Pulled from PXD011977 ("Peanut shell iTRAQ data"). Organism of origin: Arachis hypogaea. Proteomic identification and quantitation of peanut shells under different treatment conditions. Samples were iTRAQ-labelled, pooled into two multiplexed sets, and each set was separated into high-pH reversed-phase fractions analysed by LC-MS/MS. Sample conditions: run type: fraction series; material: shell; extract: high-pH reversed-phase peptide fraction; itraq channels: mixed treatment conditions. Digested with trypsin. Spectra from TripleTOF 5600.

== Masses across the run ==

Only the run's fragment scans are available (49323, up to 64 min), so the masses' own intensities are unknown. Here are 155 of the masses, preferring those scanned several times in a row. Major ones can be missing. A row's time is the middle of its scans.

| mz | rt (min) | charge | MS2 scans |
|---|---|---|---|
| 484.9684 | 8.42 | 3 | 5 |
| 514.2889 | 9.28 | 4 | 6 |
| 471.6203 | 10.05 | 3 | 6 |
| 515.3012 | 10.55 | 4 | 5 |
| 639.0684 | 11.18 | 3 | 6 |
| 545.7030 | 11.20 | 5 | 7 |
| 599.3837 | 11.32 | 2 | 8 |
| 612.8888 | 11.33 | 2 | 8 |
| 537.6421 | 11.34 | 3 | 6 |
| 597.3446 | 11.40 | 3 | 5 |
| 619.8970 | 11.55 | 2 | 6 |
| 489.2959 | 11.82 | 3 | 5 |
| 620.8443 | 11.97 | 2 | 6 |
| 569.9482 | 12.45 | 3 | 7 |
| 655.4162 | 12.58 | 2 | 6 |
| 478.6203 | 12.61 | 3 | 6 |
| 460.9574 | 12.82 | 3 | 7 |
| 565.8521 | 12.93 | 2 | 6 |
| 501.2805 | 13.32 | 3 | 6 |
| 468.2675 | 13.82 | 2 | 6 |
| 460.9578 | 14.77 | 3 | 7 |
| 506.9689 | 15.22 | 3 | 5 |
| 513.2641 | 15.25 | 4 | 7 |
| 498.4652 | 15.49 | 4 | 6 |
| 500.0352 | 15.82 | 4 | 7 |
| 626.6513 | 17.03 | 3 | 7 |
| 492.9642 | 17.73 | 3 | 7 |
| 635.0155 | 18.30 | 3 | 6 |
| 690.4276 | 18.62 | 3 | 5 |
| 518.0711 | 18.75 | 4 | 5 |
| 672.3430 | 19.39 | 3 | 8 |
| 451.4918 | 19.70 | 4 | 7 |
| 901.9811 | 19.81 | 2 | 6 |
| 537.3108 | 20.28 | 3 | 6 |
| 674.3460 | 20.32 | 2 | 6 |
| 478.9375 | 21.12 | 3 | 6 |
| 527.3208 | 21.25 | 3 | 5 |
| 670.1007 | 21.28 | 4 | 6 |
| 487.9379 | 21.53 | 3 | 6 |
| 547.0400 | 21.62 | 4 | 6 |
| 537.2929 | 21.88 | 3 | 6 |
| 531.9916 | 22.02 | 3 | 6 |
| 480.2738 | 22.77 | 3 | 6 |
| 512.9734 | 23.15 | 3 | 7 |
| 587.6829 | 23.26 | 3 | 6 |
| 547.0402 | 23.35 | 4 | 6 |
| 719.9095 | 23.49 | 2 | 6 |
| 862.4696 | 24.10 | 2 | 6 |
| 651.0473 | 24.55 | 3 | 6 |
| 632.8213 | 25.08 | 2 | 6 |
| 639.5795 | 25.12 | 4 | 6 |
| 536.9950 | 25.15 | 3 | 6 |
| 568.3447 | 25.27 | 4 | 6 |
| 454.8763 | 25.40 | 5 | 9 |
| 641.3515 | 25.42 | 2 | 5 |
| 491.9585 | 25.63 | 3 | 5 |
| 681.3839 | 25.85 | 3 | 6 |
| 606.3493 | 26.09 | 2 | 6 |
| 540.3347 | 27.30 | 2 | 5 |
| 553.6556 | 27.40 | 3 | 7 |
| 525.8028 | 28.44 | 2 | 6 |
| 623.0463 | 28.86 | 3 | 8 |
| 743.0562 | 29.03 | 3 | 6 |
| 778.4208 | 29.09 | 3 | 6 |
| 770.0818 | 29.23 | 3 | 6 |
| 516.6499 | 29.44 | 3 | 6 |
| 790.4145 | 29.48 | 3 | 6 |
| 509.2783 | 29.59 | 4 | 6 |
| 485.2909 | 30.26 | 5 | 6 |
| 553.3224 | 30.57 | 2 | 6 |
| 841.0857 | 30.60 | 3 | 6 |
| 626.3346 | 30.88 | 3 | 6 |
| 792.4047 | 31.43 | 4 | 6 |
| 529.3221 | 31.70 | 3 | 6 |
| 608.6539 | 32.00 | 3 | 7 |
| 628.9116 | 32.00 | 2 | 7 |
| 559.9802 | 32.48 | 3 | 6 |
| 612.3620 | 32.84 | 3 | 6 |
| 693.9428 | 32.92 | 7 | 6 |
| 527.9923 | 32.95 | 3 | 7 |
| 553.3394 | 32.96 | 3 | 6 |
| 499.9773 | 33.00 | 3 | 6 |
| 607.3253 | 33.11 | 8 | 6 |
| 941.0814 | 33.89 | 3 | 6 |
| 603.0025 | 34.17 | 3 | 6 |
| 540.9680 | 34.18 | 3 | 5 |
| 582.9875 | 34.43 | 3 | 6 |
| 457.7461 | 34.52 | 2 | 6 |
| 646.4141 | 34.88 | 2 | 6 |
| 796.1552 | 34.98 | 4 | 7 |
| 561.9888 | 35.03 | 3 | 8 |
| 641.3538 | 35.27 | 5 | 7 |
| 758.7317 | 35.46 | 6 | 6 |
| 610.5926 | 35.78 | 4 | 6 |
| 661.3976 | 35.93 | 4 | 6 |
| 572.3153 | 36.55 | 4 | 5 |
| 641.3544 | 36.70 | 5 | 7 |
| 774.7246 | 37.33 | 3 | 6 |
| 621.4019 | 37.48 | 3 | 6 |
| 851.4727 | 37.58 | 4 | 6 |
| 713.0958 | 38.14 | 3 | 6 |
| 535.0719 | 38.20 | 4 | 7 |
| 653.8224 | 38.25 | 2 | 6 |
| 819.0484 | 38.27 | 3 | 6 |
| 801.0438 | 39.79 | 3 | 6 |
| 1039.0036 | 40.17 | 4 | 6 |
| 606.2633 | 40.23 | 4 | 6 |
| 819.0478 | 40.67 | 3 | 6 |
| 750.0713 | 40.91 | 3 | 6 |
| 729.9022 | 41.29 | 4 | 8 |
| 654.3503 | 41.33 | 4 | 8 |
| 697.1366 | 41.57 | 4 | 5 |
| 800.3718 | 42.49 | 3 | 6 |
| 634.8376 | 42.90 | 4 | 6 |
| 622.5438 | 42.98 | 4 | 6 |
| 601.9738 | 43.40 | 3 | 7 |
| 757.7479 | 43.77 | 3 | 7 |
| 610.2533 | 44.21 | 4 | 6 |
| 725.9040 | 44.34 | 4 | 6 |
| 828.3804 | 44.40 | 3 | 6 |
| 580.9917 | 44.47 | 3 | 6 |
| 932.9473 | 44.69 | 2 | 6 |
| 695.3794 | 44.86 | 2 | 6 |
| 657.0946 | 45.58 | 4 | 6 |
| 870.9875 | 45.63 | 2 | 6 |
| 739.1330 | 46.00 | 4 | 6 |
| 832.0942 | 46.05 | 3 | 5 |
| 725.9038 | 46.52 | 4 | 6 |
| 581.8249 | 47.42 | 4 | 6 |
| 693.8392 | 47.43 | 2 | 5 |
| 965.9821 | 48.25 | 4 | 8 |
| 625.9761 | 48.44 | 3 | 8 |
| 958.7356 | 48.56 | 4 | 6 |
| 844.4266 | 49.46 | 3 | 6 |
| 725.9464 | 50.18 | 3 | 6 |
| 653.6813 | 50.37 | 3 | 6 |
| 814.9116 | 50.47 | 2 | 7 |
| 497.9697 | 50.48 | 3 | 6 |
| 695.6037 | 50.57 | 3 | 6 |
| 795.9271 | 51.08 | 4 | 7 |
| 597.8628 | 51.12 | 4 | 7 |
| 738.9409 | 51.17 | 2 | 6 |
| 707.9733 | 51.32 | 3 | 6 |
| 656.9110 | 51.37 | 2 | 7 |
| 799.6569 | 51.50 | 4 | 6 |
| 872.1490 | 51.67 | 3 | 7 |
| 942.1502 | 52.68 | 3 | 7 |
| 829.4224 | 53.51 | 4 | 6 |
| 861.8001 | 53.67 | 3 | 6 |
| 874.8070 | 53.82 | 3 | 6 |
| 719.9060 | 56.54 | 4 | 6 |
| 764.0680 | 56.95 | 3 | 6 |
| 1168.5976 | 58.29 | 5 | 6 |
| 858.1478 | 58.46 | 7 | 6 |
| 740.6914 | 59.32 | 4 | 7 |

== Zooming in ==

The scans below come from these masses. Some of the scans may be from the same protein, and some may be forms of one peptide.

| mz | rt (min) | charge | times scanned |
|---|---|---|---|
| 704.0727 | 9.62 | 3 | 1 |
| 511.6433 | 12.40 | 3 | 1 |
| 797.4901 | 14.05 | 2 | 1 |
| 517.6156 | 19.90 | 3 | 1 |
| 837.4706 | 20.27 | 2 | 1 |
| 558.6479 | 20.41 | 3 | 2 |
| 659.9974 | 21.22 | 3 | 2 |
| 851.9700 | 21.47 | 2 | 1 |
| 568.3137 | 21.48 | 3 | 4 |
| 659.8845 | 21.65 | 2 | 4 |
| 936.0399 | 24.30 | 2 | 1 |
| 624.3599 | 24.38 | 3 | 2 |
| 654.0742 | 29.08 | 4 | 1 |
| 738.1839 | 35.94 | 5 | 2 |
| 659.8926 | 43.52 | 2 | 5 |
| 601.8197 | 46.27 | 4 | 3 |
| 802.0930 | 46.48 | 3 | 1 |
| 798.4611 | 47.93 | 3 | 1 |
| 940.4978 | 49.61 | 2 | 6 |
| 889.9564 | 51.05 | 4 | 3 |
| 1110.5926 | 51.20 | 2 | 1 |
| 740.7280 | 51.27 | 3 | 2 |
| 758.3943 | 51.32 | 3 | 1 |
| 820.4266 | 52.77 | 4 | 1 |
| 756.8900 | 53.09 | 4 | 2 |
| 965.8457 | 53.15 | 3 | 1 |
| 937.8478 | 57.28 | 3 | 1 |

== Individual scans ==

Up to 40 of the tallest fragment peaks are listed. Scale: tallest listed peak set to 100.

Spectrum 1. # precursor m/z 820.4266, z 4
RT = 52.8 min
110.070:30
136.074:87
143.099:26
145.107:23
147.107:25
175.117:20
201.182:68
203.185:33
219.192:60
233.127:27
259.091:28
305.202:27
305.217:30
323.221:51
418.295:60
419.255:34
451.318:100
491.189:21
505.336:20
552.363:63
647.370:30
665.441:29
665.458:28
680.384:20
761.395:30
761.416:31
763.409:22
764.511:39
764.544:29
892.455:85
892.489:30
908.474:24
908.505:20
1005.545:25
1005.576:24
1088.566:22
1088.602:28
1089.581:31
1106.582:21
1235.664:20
Labelled peaks: 451.318 -> y1 | 552.363 -> y2 | 665.458 -> y3 | 764.511 -> y4 | 418.295 -> b1 | 505.336 -> b2 | 763.409 -> b4 | 892.455 -> b5 | 1005.545 -> b6 | 1106.582 -> b7 | 1088.566 -> b7-H2O | 1235.664 -> b8-H2O | 259.091 -> internal EE | 136.074 -> Y immonium
Suggested sequence: [+304.2054]-ISEEEITFLTGGDDPYDDNVVLTK[+304.2054]
Conf.: fairly high
Protein: fructokinase (Ahy_B05g074113, A0A444YXX5)

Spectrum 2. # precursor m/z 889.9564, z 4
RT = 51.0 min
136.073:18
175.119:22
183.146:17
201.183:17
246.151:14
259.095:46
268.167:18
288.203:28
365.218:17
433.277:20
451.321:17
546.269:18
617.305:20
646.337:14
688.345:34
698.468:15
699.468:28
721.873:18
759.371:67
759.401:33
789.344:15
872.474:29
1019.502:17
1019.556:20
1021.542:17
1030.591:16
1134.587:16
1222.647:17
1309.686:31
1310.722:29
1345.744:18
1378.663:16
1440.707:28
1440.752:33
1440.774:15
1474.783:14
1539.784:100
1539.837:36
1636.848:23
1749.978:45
Labelled peaks: 175.119 -> y1 | 617.305 -> y5 | 688.345 -> y6 | 759.371 -> y7 | 872.474 -> y8 | 433.277 -> b1 | 1222.647 -> b7 | 1309.686 -> b8 | 1440.707 -> b9 | 1539.784 -> b10 | 1636.848 -> b11 | 646.337 -> b8-H2O++ | 268.167 -> internal LPG | 365.218 -> internal PLPG | 136.073 -> Y immonium
Suggested sequence: [+304.2054]-QLRPYMESMVPLPGIYDQDFIAANQEAR
Conf.: fairly high
Protein: a variant or close relative of inositol-3-phosphate synthase (Ahy_A03g011898, A0A444ZX63)

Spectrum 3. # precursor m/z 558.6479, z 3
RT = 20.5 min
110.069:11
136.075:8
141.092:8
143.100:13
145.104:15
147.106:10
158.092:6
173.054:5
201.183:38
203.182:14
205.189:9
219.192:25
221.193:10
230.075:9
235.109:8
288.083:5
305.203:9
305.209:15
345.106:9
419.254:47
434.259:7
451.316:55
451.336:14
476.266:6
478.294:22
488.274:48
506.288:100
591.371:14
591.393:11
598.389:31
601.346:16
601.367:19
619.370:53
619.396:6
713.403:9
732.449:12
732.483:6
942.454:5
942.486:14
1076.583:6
Labelled peaks: 451.316 -> y1 | 598.389 -> y2 | 713.403 -> y3 | 942.486 -> y6 | 419.254 -> b1 | 506.288 -> b2 | 619.370 -> b3 | 732.449 -> b4 | 488.274 -> b2-H2O | 601.367 -> b3-H2O | 478.294 -> a2 | 591.371 -> a3 | 173.054 -> internal GD | 230.075 -> internal GGD | 288.083 -> internal GDD | 305.209 -> whole tag
Suggested sequence: [+304.2054]-NSLIGGDDFK[+304.2054]
Conf.: high
Protein: inositol-3-phosphate synthase (Ahy_A03g011898, A0A444ZX63)

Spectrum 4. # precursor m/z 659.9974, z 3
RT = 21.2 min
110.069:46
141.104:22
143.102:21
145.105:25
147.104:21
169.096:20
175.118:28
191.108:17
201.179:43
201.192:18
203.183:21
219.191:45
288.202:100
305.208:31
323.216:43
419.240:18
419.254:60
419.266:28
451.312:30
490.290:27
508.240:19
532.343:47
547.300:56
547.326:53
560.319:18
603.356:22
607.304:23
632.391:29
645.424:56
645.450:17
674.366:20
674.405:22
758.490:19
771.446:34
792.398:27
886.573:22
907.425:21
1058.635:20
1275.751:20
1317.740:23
Labelled peaks: 175.118 -> y1 | 508.240 -> y4 | 607.304 -> y5 | 419.254 -> b1 | 490.290 -> b2
Suggested sequence: [+304.2054]-NAGLPANEDNAVAMMR
Conf.: fairly high
Protein: EF-hand domain-containing protein (Ahy_A09g041503, A0A445BD01)

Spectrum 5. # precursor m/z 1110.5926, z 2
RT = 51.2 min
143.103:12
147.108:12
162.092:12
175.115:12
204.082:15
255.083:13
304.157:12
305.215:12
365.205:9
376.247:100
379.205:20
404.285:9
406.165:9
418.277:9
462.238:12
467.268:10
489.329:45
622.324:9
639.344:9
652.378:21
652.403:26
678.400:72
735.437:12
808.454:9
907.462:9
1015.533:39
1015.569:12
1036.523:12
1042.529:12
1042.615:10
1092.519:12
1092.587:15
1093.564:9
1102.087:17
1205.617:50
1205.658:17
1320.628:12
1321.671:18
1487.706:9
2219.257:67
Labelled peaks: 175.115 -> y1 | 379.205 -> y3 | 678.400 -> y6 | 907.462 -> y8 | 1092.519 -> y10 | 1205.617 -> y11 | 1320.628 -> y12 | 376.247 -> b1 | 489.329 -> b2 | 652.403 -> b3 | 1015.533 -> b6 | 735.437 -> b4-H2O
Suggested sequence: [+304.2054]-ALYTFDIGQNDLSVGFR
Conf.: high
Protein: GDSL esterase/lipase (Ahy_A10g050466, A0A445B9I7)

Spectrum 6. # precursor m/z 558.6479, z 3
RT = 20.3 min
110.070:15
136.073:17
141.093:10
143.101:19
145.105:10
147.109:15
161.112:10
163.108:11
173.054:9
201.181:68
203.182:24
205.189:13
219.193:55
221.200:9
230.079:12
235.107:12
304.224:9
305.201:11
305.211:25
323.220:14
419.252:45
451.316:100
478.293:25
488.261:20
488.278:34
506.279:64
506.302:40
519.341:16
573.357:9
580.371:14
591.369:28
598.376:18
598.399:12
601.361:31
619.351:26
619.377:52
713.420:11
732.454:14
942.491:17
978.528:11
The same precursor as scan 3 and at about the same time. Shared peaks include that scan's b1, b2, b3, b4, y1, y2, y3 and y6.
Labelled peaks: 451.316 -> y1 | 598.376 -> y2 | 713.420 -> y3 | 942.491 -> y6 | 419.252 -> b1 | 506.279 -> b2 | 619.377 -> b3 | 732.454 -> b4 | 580.371 -> y2-H2O | 619.351 -> y9-H2O++ | 488.278 -> b2-H2O | 601.361 -> b3-H2O | 478.293 -> a2 | 591.369 -> a3 | 173.054 -> internal GD | 305.211 -> whole tag
Suggested sequence: [+304.2054]-NSLIGGDDFK[+304.2054]
Conf.: high
Protein: inositol-3-phosphate synthase (Ahy_A03g011898, A0A444ZX63)

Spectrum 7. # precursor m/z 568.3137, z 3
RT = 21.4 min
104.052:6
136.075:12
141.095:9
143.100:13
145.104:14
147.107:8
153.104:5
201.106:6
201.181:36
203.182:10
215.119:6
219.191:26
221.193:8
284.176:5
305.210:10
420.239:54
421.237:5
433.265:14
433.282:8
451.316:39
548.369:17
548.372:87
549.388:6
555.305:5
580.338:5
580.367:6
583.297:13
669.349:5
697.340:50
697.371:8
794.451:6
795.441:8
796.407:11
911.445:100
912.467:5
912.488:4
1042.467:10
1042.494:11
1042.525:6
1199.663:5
Labelled peaks: 451.316 -> y1 | 548.372 -> y2 | 420.239 -> b1 | 583.297 -> b2 | 697.340 -> b3 | 796.407 -> b4 | 911.445 -> b5 | 1042.494 -> b6 | 555.305 -> a2 | 669.349 -> a3 | 104.052 -> M immonium | 136.075 -> Y immonium | 305.210 -> whole tag
Suggested sequence: [+304.2054]-DYNVDMIPK[+304.2054]
Conf.: high
Protein: Guanosine nucleotide diphosphate dissociation inhibitor (Ahy_B03g062363, A0A444ZU42)

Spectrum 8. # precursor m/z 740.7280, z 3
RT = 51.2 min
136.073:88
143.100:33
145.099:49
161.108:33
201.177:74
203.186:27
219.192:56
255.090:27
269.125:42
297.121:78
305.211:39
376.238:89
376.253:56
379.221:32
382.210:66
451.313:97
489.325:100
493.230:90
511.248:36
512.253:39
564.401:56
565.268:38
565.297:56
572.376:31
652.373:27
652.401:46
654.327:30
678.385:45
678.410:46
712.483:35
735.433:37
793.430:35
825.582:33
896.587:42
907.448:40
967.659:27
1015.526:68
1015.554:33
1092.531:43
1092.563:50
The same neutral mass as scan 5, at another charge and at about the same time. Shared peaks include scan 5's b1, b2, b3, b6, y6, y8 and y10.
Labelled peaks: 678.385 -> y6 | 793.430 -> y7 | 907.448 -> y8 | 1092.531 -> y10 | 376.253 -> b1 | 489.325 -> b2 | 652.401 -> b3 | 1015.554 -> b6 | 735.433 -> b4-H2O | 136.073 -> Y immonium | 305.211 -> whole tag
Suggested sequence: [+304.2054]-ALYTFDIGQNDLSVGFR
Conf.: high
Protein: GDSL esterase/lipase (Ahy_A10g050466, A0A445B9I7)

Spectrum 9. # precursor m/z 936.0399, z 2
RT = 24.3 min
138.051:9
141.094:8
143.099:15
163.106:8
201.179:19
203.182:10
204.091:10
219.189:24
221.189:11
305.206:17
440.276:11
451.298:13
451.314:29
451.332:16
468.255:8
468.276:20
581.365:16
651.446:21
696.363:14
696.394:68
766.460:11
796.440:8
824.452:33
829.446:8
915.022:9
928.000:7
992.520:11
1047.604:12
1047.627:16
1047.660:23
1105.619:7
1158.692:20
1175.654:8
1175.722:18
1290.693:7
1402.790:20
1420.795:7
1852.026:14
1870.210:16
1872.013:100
Labelled peaks: 451.314 -> y1 | 651.446 -> y3 | 766.460 -> y4 | 440.276 -> y5++ | 1047.627 -> y7 | 468.276 -> b1 | 581.365 -> b2 | 696.394 -> b3 | 824.452 -> b4 | 992.520 -> b6 | 1105.619 -> b7
Suggested sequence: [+304.2054]-YLDQPALDTVK[+304.2054]
Conf.: high
Protein: Guanosine nucleotide diphosphate dissociation inhibitor (Ahy_B03g062363, A0A444ZU42)

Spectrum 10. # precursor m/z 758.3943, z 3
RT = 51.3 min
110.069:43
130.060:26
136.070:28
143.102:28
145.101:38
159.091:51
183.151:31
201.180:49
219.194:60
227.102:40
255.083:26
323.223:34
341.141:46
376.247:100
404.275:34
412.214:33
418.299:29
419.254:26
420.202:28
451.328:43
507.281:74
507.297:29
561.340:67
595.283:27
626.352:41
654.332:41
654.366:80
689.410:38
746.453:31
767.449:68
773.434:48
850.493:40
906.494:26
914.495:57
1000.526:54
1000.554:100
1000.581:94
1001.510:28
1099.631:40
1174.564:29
Labelled peaks: 561.340 -> y5 | 1000.554 -> y9 | 1099.631 -> y10 | 376.247 -> b1 | 507.297 -> b2 | 654.366 -> b3 | 767.449 -> b4 | 914.495 -> b5 | 1174.564 -> b7 | 850.493 -> b5-CH4SO
Suggested sequence: [+304.2054]-AMFLM[+15.9949]MEVPENVVLSSR
Conf.: fairly high
Protein: Large ribosomal subunit protein uL4c (Ahy_B09g095372, A0A444XDM9)

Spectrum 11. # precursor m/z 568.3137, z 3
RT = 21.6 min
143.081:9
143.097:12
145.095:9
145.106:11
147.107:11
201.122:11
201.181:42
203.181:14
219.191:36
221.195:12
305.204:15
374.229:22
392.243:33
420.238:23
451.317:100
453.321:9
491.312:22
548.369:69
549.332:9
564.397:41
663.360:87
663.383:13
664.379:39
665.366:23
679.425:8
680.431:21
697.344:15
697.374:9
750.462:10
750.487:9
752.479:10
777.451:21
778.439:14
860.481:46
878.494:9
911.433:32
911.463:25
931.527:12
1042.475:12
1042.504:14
The same precursor as scan 7 and at about the same time. Shared peaks include scan 7's b1, b3, b5, b6, y1 and y2.
Labelled peaks: 451.317 -> y1 | 548.369 -> y2 | 420.238 -> b1 | 697.344 -> b3 | 911.433 -> b5 | 1042.475 -> b6 | 392.243 -> a1
Suggested sequence: [+304.2054]-DYNVDMIPK[+304.2054]
Conf.: high
Protein: Guanosine nucleotide diphosphate dissociation inhibitor (Ahy_B03g062363, A0A444ZU42)

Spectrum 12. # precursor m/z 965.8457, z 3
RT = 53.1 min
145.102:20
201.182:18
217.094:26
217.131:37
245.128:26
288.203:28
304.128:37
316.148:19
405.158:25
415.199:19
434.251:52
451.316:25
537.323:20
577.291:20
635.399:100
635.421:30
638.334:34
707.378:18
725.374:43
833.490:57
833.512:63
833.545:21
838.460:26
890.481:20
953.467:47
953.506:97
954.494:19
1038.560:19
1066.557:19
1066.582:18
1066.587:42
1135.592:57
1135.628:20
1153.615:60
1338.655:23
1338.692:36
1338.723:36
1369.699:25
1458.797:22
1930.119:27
Labelled peaks: 451.316 -> y1 | 635.399 -> y3 | 833.512 -> y5 | 1338.692 -> y9 | 434.251 -> b1 | 638.334 -> b3 | 725.374 -> b4 | 838.460 -> b5 | 953.506 -> b6 | 1066.582 -> b7 | 1153.615 -> b8 | 707.378 -> b4-H2O | 1135.592 -> b8-H2O | 1369.699 -> b10-H2O | 217.131 -> internal PF-CO | 245.128 -> internal PF | 316.148 -> internal SLD | 405.158 -> internal PFC[+57.0215]
Suggested sequence: [+304.2054]-EGFSLDLSFSAVPFC[+57.0215]TPTPSK[+304.2054]
Conf.: medium

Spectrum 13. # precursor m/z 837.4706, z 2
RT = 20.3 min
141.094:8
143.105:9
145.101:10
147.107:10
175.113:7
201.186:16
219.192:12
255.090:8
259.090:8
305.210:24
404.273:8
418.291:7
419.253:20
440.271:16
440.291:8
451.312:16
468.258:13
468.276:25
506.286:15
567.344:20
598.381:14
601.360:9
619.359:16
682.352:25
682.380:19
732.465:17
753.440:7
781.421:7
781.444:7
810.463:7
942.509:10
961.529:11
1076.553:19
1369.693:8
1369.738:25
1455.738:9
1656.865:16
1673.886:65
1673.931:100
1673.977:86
Same neutral mass as scan 3, at another charge and at about the same time. The peaks in common include that scan's b1, b2, b3, b4, y1 and y2.
Labelled peaks: 451.312 -> y1 | 598.381 -> y2 | 419.253 -> b1 | 506.286 -> b2 | 619.359 -> b3 | 732.465 -> b4 | 961.529 -> b7 | 1076.553 -> b8 | 601.360 -> b3-H2O | 1673.931 -> parent | 305.210 -> whole tag
Suggested sequence: [+304.2054]-NSLIGGDDFK[+304.2054]
Conf.: high
Protein: inositol-3-phosphate synthase (Ahy_A03g011898, A0A444ZX63)

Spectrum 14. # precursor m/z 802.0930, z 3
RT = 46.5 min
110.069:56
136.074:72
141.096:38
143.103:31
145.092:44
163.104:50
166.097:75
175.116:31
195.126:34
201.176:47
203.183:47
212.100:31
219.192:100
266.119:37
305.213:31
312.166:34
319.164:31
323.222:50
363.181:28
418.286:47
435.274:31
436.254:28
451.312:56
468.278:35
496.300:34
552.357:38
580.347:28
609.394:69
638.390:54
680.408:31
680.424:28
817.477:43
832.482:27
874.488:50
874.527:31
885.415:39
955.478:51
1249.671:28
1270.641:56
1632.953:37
Labelled peaks: 175.116 -> y1 | 496.300 -> y4 | 609.394 -> y5 | 680.424 -> y6 | 817.477 -> y7 | 874.488 -> y8 | 1249.671 -> y11 | 468.278 -> b1 | 638.390 -> b3 | 955.478 -> b6 | 435.274 -> internal IALH | 110.069 -> H immonium | 136.074 -> Y immonium | 305.213 -> whole tag
Suggested sequence: [+304.2054]-YGLSDDTVDFIGHAIALHR
Conf.: high
Protein: Guanosine nucleotide diphosphate dissociation inhibitor (Ahy_B03g062363, A0A444ZU42)

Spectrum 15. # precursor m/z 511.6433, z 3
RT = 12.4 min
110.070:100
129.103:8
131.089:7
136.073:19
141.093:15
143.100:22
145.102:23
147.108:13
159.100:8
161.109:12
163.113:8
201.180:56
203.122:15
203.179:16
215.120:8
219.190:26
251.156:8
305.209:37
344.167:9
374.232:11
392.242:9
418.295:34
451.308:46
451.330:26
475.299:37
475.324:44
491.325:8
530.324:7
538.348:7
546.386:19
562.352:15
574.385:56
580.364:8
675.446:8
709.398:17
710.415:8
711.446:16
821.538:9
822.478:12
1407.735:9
Labelled peaks: 580.364 -> y2 | 709.398 -> y3 | 822.478 -> y4 | 418.295 -> b1 | 475.324 -> b2 | 574.385 -> b3 | 711.446 -> b4 | 562.352 -> y2-H2O | 546.386 -> a3 | 110.070 -> H immonium | 305.209 -> whole tag
Suggested sequence: [+304.2054]-LGVHLEEK[+304.2054]
Conf.: high
Protein: arginine--tRNA ligase (Ahy_B07g087421, A0A444YC37)

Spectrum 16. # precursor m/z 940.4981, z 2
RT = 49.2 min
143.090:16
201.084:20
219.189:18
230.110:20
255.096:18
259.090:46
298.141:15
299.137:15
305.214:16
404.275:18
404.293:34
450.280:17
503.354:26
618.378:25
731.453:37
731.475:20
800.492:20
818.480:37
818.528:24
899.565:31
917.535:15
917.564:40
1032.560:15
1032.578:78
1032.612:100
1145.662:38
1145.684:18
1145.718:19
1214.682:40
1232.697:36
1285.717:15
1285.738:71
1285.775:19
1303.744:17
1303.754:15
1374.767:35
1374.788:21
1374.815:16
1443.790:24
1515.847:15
Labelled peaks: 404.275 -> b1 | 503.354 -> b2 | 618.378 -> b3 | 731.453 -> b4 | 818.480 -> b5 | 917.564 -> b6 | 1032.578 -> b7 | 1145.662 -> b8 | 1232.697 -> b9 | 1303.744 -> b10 | 1374.788 -> b11 | 259.090 -> y2-H2O | 800.492 -> b5-H2O | 899.565 -> b6-H2O | 1214.682 -> b9-H2O | 1285.738 -> b10-H2O | 1443.790 -> b12-H2O | 201.084 -> internal AE | 230.110 -> internal SAA
Suggested sequence: [+304.2054]-VVDLSVDLSAASAAEE
Conf.: high
Protein: Guanosine nucleotide diphosphate dissociation inhibitor (Ahy_B03g062363, A0A444ZU42)

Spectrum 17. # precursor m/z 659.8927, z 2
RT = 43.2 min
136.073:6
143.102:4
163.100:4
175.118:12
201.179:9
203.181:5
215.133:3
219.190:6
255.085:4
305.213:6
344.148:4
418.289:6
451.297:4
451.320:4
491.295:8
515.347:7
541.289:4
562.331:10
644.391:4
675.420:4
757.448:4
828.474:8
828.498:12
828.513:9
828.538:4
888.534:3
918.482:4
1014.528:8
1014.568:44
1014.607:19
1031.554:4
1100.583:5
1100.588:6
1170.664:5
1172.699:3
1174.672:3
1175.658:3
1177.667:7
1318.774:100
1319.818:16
Labelled peaks: 175.118 -> y1 | 757.448 -> y6 | 828.498 -> y7 | 491.295 -> b1 | 562.331 -> b2 | 675.420 -> b3 | 918.482 -> b5 | 1014.568 -> b6-NH3 | 1318.774 -> parent | 305.213 -> whole tag
Suggested sequence: [+304.2054]-WAIENLIR
Conf.: high
Protein: UspA domain-containing protein (Ahy_A03g016709, A0A445E443)

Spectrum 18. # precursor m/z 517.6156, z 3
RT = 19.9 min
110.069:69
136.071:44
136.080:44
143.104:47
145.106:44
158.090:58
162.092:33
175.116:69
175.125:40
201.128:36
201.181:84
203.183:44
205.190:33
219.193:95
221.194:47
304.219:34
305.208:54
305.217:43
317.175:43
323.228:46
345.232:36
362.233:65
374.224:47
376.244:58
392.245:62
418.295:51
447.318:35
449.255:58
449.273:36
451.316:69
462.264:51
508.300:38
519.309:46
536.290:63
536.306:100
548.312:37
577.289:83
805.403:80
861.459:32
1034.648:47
Labelled peaks: 175.116 -> y1 | 462.264 -> y4 | 577.289 -> y5 | 805.403 -> y7 | 392.245 -> b1 | 449.273 -> b2 | 536.306 -> b3 | 861.459 -> b6 | 158.090 -> y1-NH3 | 508.300 -> a3
Suggested sequence: [+304.2054]-SGSPIDIDSSLR
Conf.: high
Protein: Zeaxanthin epoxidase, chloroplastic (Ahy_B01g052743, A0A445AQE0)

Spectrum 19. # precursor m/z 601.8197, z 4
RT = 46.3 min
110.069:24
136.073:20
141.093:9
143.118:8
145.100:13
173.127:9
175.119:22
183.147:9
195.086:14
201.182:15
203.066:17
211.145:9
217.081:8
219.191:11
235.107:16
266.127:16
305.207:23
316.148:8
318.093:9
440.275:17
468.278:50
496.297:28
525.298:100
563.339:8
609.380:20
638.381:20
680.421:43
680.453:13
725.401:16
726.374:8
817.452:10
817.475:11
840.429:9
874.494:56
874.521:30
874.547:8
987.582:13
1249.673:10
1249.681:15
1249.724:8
Same neutral mass as scan 14, in a different charge state and at about the same time. Recurring here: scan 14's b3, y1, y4, y5, y6, y7, y8 and y11.
Labelled peaks: 175.119 -> y1 | 496.297 -> y4 | 609.380 -> y5 | 680.421 -> y6 | 817.475 -> y7 | 874.494 -> y8 | 987.582 -> y9 | 1249.681 -> y11 | 468.278 -> b1 | 525.298 -> b2 | 638.381 -> b3 | 725.401 -> b4 | 840.429 -> b5 | 440.275 -> a1 | 195.086 -> internal GH | 203.066 -> internal SD | 217.081 -> internal DT | 316.148 -> internal LSD | 318.093 -> internal SDD | 110.069 -> H immonium | 136.073 -> Y immonium
Suggested sequence: [+304.2054]-YGLSDDTVDFIGHAIALHR
Conf.: high
Protein: Guanosine nucleotide diphosphate dissociation inhibitor (Ahy_B03g062363, A0A444ZU42)

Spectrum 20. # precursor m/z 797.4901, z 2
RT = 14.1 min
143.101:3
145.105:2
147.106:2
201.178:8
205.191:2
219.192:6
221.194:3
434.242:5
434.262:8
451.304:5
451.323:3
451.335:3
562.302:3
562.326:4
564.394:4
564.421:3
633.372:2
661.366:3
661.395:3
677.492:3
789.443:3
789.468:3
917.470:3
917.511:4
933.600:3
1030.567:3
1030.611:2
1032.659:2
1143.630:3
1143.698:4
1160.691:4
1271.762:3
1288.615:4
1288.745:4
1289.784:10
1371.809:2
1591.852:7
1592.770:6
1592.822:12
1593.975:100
Labelled peaks: 451.323 -> y1 | 564.394 -> y2 | 677.492 -> y3 | 933.600 -> y5 | 1032.659 -> y6 | 434.262 -> b1 | 562.326 -> b2 | 661.395 -> b3 | 789.443 -> b4 | 917.511 -> b5 | 1030.567 -> b6 | 1143.698 -> y7-NH3
Suggested sequence: [+304.2054]-EQVQQIIK[+304.2054]
Conf.: high
Protein: inositol-3-phosphate synthase (Ahy_A03g011898, A0A444ZX63)

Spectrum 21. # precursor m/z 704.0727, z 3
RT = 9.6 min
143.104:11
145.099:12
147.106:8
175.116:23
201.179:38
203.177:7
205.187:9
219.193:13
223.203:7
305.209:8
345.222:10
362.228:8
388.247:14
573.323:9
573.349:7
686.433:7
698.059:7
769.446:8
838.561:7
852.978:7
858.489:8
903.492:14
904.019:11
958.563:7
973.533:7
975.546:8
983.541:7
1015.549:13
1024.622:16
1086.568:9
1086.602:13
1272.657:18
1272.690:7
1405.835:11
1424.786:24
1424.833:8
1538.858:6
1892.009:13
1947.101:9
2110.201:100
Labelled peaks: 175.116 -> y1 | 345.222 -> y3 | 686.433 -> y6 | 1015.549 -> y10 | 1086.602 -> y11 | 1272.657 -> y13 | 852.978 -> y14++ | 838.561 -> b2 | 1024.622 -> b4 | 1424.786 -> b9 | 769.446 -> b10++ | 698.059 -> parent-H2O+++ | 2110.201 -> parent | 305.209 -> whole tag
Suggested sequence: [+304.2054]-TK[+304.2054]GEAGTGNIVEAVR
Conf.: high
Protein: pyridoxal 5'-phosphate synthase (glutamine hydrolyzing) (Ahy_A10g051260, A0A444WX78)

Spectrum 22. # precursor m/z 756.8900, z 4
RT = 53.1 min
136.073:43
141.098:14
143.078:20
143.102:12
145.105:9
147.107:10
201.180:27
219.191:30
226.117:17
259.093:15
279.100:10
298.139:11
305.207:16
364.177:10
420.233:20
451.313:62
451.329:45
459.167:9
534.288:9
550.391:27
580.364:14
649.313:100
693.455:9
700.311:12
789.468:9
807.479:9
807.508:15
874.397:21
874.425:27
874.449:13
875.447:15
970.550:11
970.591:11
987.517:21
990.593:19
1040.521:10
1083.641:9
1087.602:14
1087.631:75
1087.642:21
Labelled peaks: 451.313 -> y1 | 550.391 -> y2 | 807.479 -> y4 | 970.550 -> y5 | 1083.641 -> y6 | 534.288 -> b2 | 649.313 -> b3 | 874.425 -> b5 | 987.517 -> b6 | 789.468 -> y4-H2O | 1040.521 -> b7-H2O | 136.073 -> Y immonium
Suggested sequence: [+304.2054]-NN[+0.9840]DPQLADYIESEFLYEQVK[+304.2054]
Conf.: low
Other candidates: [+304.2054]-N[+0.9840]NDPQLADYIESEFLYEQVK[+304.2054] (low)
Same sequence; the site is what is uncertain.
Protein: Ferritin (Ahy_A02g006583, A0A445EA24)

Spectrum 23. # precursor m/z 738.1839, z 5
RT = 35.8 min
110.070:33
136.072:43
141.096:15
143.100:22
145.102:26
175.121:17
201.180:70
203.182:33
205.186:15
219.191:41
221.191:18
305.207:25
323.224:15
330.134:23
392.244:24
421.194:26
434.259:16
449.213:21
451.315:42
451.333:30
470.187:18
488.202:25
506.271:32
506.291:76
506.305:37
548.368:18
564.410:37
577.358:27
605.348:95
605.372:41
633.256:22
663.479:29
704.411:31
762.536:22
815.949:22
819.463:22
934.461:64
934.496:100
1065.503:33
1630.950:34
Labelled peaks: 451.315 -> y1 | 564.410 -> y2 | 663.479 -> y3 | 762.536 -> y4 | 1630.950 -> y12 | 815.949 -> y12++ | 392.244 -> b1 | 506.291 -> b2 | 605.348 -> b3 | 704.411 -> b4 | 819.463 -> b5 | 934.461 -> b6 | 1065.503 -> b7 | 577.358 -> a3 | 449.213 -> internal PDHV | 633.256 -> internal PGEHPD | 110.070 -> H immonium
Suggested sequence: [+304.2054]-SNVVDDMVNSN[+0.9840]GILYEPGEHPDHVVVIK[+304.2054] with an M+1 precursor
Conf.: low
Other candidates: [+304.2054]-SNVVDDMVN[+0.9840]SN[+0.9840]GILYEPGEHPDHVVVIK[+304.2054] (very low); [+304.2054]-SNVVDDMVN[+0.9840]SNGILYEPGEHPDHVVVIK[+304.2054] with an M+1 precursor (very low)
The 1 Da shift has two readings: isotope or deamidation.
Protein: inositol-3-phosphate synthase (Ahy_A03g011898, A0A444ZX63)

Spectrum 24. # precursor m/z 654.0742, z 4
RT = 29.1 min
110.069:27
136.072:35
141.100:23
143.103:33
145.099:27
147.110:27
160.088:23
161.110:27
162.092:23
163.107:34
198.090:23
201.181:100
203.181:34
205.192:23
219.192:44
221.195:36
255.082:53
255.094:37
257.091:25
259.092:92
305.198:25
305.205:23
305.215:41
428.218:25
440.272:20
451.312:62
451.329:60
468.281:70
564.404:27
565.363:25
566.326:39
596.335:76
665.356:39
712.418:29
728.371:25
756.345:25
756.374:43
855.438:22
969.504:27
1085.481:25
Labelled peaks: 451.312 -> y1 | 565.363 -> y2 | 712.418 -> y3 | 468.281 -> b1 | 596.335 -> b2 | 756.374 -> b3 | 855.438 -> b4 | 1085.481 -> b6 | 728.371 -> a3 | 305.215 -> whole tag
Suggested sequence: [+304.2054]-YQC[+57.0215]VN[+0.9840]DQNLMAQEFNK[+304.2054] with an M+2 precursor
Conf.: low
Other candidates: [+304.2054]-YQC[+57.0215]VNDQN[+0.9840]LMAQEFNK[+304.2054] with an M+2 precursor (very low)
Protein: GDSL esterase/lipase (Ahy_A10g050466, A0A445B9I7), if the peptide is right

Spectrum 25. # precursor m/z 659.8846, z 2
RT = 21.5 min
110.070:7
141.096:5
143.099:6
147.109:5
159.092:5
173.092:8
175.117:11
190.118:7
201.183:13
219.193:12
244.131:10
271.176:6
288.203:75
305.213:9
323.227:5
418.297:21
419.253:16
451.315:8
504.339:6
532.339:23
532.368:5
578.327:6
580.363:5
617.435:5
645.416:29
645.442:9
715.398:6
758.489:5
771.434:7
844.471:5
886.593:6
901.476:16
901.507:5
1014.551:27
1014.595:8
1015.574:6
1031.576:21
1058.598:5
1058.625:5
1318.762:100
Labelled peaks: 175.117 -> y1 | 288.203 -> y2 | 715.398 -> y6 | 901.476 -> y8 | 418.297 -> b1 | 1031.576 -> b7 | 271.176 -> y2-NH3 | 1014.551 -> b7-NH3 | 1318.762 -> parent | 305.213 -> whole tag
Suggested sequence: [+304.2054]-IGEAQLDLR
Conf.: high
Protein: Large ribosomal subunit protein uL4c (Ahy_B09g095372, A0A444XDM9)

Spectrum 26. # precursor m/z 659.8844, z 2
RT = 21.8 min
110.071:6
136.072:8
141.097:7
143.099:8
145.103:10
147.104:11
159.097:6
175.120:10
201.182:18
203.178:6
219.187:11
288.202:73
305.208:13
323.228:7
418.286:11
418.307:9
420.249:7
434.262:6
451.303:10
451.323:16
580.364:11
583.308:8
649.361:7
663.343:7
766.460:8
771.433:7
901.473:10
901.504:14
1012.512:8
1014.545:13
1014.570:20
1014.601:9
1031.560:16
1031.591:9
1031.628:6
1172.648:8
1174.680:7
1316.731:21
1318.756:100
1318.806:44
Same precursor as scan 25 and at about the same time. Recurring here: that scan's b7, y1, y2 and y8.
Labelled peaks: 175.120 -> y1 | 288.202 -> y2 | 901.473 -> y8 | 1031.560 -> b7 | 1014.545 -> b7-NH3 | 1318.756 -> parent
Suggested sequence: [+304.2054]-IGEAQLDLR
Conf.: fairly high
Protein: Large ribosomal subunit protein uL4c (Ahy_B09g095372, A0A444XDM9)

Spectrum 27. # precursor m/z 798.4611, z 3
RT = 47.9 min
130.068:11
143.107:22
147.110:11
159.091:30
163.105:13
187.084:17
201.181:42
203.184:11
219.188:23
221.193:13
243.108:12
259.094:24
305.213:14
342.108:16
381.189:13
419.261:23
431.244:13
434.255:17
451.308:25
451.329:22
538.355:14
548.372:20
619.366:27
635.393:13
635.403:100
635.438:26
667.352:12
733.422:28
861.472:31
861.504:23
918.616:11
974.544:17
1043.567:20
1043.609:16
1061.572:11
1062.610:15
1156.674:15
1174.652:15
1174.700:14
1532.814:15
Labelled peaks: 538.355 -> y2 | 635.403 -> y3 | 419.261 -> b1 | 619.366 -> b3 | 733.422 -> b4 | 861.472 -> b5 | 974.544 -> b6 | 1061.572 -> b7 | 1174.652 -> b8 | 1532.814 -> b11 | 1043.567 -> b7-H2O | 1156.674 -> b8-H2O | 243.108 -> internal NQ | 159.091 -> W immonium | 305.213 -> whole tag
Suggested sequence: [+304.2054]-NSLNQISLWDGIIPSK[+304.2054]
Conf.: high
Protein: Signal peptidase complex subunit 3 (Ahy_A06g027416, A0A445CNK8)

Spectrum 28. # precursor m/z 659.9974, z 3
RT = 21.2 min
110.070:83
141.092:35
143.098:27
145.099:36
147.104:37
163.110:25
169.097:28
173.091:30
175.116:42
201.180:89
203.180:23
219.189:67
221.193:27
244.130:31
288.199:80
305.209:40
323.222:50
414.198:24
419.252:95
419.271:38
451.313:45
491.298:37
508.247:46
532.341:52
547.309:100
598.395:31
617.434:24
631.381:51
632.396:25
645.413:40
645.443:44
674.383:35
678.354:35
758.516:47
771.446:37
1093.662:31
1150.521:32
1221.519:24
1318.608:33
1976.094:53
The same precursor as scan 4 and at about the same time. Recurring here: scan 4's b1, y1 and y4.
Labelled peaks: 175.116 -> y1 | 508.247 -> y4 | 678.354 -> y6 | 1221.519 -> y11 | 1318.608 -> y12 | 419.252 -> b1 | 547.309 -> b3 | 305.209 -> whole tag
Suggested sequence: [+304.2054]-NAGLPANEDNAVAMMR
Conf.: fairly high
Protein: EF-hand domain-containing protein (Ahy_A09g041503, A0A445BD01)

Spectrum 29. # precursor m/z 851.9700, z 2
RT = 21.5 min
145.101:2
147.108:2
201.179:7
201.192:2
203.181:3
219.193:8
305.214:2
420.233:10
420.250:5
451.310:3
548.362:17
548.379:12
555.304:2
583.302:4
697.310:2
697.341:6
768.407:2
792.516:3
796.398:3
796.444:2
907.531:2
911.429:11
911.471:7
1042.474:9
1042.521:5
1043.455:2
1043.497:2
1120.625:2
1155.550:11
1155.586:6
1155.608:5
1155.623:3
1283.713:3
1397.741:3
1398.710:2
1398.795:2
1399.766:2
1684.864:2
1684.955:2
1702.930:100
Same neutral mass as scan 7, at another charge and at about the same time. The peaks in common include scan 7's b1, b2, b3, b4, b5, b6, y1 and y2.
Labelled peaks: 451.310 -> y1 | 548.379 -> y2 | 907.531 -> y5 | 1120.625 -> y7 | 1283.713 -> y8 | 420.233 -> b1 | 583.302 -> b2 | 697.341 -> b3 | 796.398 -> b4 | 911.429 -> b5 | 1042.474 -> b6 | 1155.550 -> b7 | 555.304 -> a2
Suggested sequence: [+304.2054]-DYNVDMIPK[+304.2054]
Conf.: high
Protein: Guanosine nucleotide diphosphate dissociation inhibitor (Ahy_B03g062363, A0A444ZU42)

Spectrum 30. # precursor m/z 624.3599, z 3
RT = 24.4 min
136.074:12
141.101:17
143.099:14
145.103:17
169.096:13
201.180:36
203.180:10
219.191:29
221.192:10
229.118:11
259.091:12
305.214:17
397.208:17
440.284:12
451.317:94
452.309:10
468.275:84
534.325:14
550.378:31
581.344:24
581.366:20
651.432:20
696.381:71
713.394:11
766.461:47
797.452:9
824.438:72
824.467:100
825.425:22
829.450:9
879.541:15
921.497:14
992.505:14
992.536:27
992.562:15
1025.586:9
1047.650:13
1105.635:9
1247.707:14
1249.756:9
Same neutral mass as scan 9, at another charge and at about the same time. Recurring here: that scan's b4, b6, b7, y1, y3, y4, y5++ and y7.
Labelled peaks: 451.317 -> y1 | 550.378 -> y2 | 651.432 -> y3 | 766.461 -> y4 | 879.541 -> y5 | 440.284 -> y5++ | 1047.650 -> y7 | 468.275 -> b1 | 581.366 -> b2 | 696.381 -> b3 | 824.438 -> b4 | 921.497 -> b5 | 992.536 -> b6 | 1105.635 -> b7 | 141.101 -> internal PA-CO | 169.096 -> internal PA | 229.118 -> internal LD | 397.208 -> internal PALD | 136.074 -> Y immonium | 305.214 -> whole tag
Suggested sequence: [+304.2054]-YLDQPALDTVK[+304.2054]
Conf.: high
Protein: Guanosine nucleotide diphosphate dissociation inhibitor (Ahy_B03g062363, A0A444ZU42)

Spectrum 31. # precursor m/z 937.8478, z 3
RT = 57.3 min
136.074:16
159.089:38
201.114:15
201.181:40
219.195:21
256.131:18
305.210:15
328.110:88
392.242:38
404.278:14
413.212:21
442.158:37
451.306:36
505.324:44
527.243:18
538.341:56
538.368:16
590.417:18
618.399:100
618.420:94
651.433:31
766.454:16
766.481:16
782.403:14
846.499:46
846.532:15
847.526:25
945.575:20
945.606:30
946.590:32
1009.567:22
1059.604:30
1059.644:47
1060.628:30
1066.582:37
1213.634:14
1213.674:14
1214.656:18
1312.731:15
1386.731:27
Labelled peaks: 538.341 -> y2 | 651.433 -> y3 | 766.454 -> y4 | 1009.567 -> y6 | 1066.582 -> y7 | 1213.634 -> y8 | 1312.731 -> y9 | 392.242 -> b1 | 505.324 -> b2 | 618.420 -> b3 | 846.499 -> b5 | 945.575 -> b6 | 1059.604 -> b7 | 1386.731 -> b10 | 590.417 -> a3 | 328.110 -> internal PDD | 442.158 -> internal NPDD | 159.089 -> W immonium | 305.210 -> whole tag
Suggested sequence: [+304.2054]-SLLPMVNPDDIVFGGWDISK[+304.2054]
Conf.: high
Protein: a variant or close relative of inositol-3-phosphate synthase (Ahy_A03g011898, A0A444ZX63)

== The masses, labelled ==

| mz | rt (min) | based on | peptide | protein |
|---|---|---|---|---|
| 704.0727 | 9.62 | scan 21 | [+304.2054]-TK[+304.2054]GEAGTGNIVEAVR | pyridoxal 5'-phosphate synthase (glutamine hydrolyzing) (A0A444WX78) |
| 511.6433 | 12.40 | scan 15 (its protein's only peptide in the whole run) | [+304.2054]-LGVHLEEK[+304.2054] | arginine--tRNA ligase (A0A444YC37) (rests on one peptide) |
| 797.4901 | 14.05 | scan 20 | [+304.2054]-EQVQQIIK[+304.2054] | inositol-3-phosphate synthase (A0A444ZX63) |
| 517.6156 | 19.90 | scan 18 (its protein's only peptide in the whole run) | [+304.2054]-SGSPIDIDSSLR | Zeaxanthin epoxidase, chloroplastic (A0A445AQE0) (rests on one peptide) |
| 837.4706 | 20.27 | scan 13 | [+304.2054]-NSLIGGDDFK[+304.2054] | inositol-3-phosphate synthase (A0A444ZX63) |
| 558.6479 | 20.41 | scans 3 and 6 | [+304.2054]-NSLIGGDDFK[+304.2054] | inositol-3-phosphate synthase (A0A444ZX63) |
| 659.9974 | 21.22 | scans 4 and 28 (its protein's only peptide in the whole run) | [+304.2054]-NAGLPANEDNAVAMMR | EF-hand domain-containing protein (A0A445BD01) (rests on one peptide) |
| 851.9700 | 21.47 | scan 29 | [+304.2054]-DYNVDMIPK[+304.2054] | Guanosine nucleotide diphosphate dissociation inhibitor (A0A444ZU42) |
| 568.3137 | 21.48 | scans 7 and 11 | [+304.2054]-DYNVDMIPK[+304.2054] | Guanosine nucleotide diphosphate dissociation inhibitor (A0A444ZU42) |
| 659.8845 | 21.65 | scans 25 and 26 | [+304.2054]-IGEAQLDLR | Large ribosomal subunit protein uL4c (A0A444XDM9) |
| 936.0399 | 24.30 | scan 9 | [+304.2054]-YLDQPALDTVK[+304.2054] | Guanosine nucleotide diphosphate dissociation inhibitor (A0A444ZU42) |
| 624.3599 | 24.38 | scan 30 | [+304.2054]-YLDQPALDTVK[+304.2054] | Guanosine nucleotide diphosphate dissociation inhibitor (A0A444ZU42) |
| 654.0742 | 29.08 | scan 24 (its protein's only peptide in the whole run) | [+304.2054]-YQC[+57.0215]VN[+0.9840]DQNLMAQEFNK[+304.2054] with an M+2 precursor (uncertain) | GDSL esterase/lipase (A0A445B9I7), if the peptide is right (rests on one peptide) |
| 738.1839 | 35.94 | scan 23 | [+304.2054]-SNVVDDMVNSN[+0.9840]GILYEPGEHPDHVVVIK[+304.2054] with an M+1 precursor (uncertain) | inositol-3-phosphate synthase (A0A444ZX63) |
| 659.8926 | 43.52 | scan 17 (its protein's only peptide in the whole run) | [+304.2054]-WAIENLIR | UspA domain-containing protein (A0A445E443) (rests on one peptide) |
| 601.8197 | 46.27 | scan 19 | [+304.2054]-YGLSDDTVDFIGHAIALHR | Guanosine nucleotide diphosphate dissociation inhibitor (A0A444ZU42) |
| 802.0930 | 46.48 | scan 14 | [+304.2054]-YGLSDDTVDFIGHAIALHR | Guanosine nucleotide diphosphate dissociation inhibitor (A0A444ZU42) |
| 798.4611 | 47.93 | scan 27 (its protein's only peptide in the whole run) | [+304.2054]-NSLNQISLWDGIIPSK[+304.2054] | Signal peptidase complex subunit 3 (A0A445CNK8) (rests on one peptide) |
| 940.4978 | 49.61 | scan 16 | [+304.2054]-VVDLSVDLSAASAAEE | Guanosine nucleotide diphosphate dissociation inhibitor (A0A444ZU42) |
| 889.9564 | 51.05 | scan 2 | [+304.2054]-QLRPYMESMVPLPGIYDQDFIAANQEAR | a variant or close relative of inositol-3-phosphate synthase (A0A444ZX63) |
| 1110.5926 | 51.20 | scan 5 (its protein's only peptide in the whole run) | [+304.2054]-ALYTFDIGQNDLSVGFR | GDSL esterase/lipase (A0A445B9I7) (rests on one peptide) |
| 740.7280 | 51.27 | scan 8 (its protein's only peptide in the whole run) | [+304.2054]-ALYTFDIGQNDLSVGFR | GDSL esterase/lipase (A0A445B9I7) (rests on one peptide) |
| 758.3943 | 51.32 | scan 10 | [+304.2054]-AMFLM[+15.9949]MEVPENVVLSSR | Large ribosomal subunit protein uL4c (A0A444XDM9) |
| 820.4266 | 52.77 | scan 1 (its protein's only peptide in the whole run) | [+304.2054]-ISEEEITFLTGGDDPYDDNVVLTK[+304.2054] | fructokinase (A0A444YXX5) (rests on one peptide) |
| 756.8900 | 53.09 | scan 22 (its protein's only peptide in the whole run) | [+304.2054]-NN[+0.9840]DPQLADYIESEFLYEQVK[+304.2054] (site uncertain) | Ferritin (A0A445EA24) (rests on one peptide) |
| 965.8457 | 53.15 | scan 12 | [+304.2054]-EGFSLDLSFSAVPFC[+57.0215]TPTPSK[+304.2054] (uncertain) | - |
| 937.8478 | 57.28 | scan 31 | [+304.2054]-SLLPMVNPDDIVFGGWDISK[+304.2054] | a variant or close relative of inositol-3-phosphate synthase (A0A444ZX63) |

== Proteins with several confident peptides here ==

- Scans 2, 3, 6, 13, 20, 23 and 31: 5 peptides of inositol-3-phosphate synthase (Ahy_A03g011898, A0A444ZX63) or of its close relatives.
- Scans 7, 9, 11, 14, 16, 19, 29 and 30: 4 peptides of Guanosine nucleotide diphosphate dissociation inhibitor (Ahy_B03g062363, A0A444ZU42). These scans cover residues 83-91, 187-205, 209-219 and 442-457 of its 457 residues.
- Scans 10, 25 and 26: 2 peptides of Large ribosomal subunit protein uL4c (Ahy_B09g095372, A0A444XDM9). These scans cover residues 59-67 and 200-216 of its 296 residues.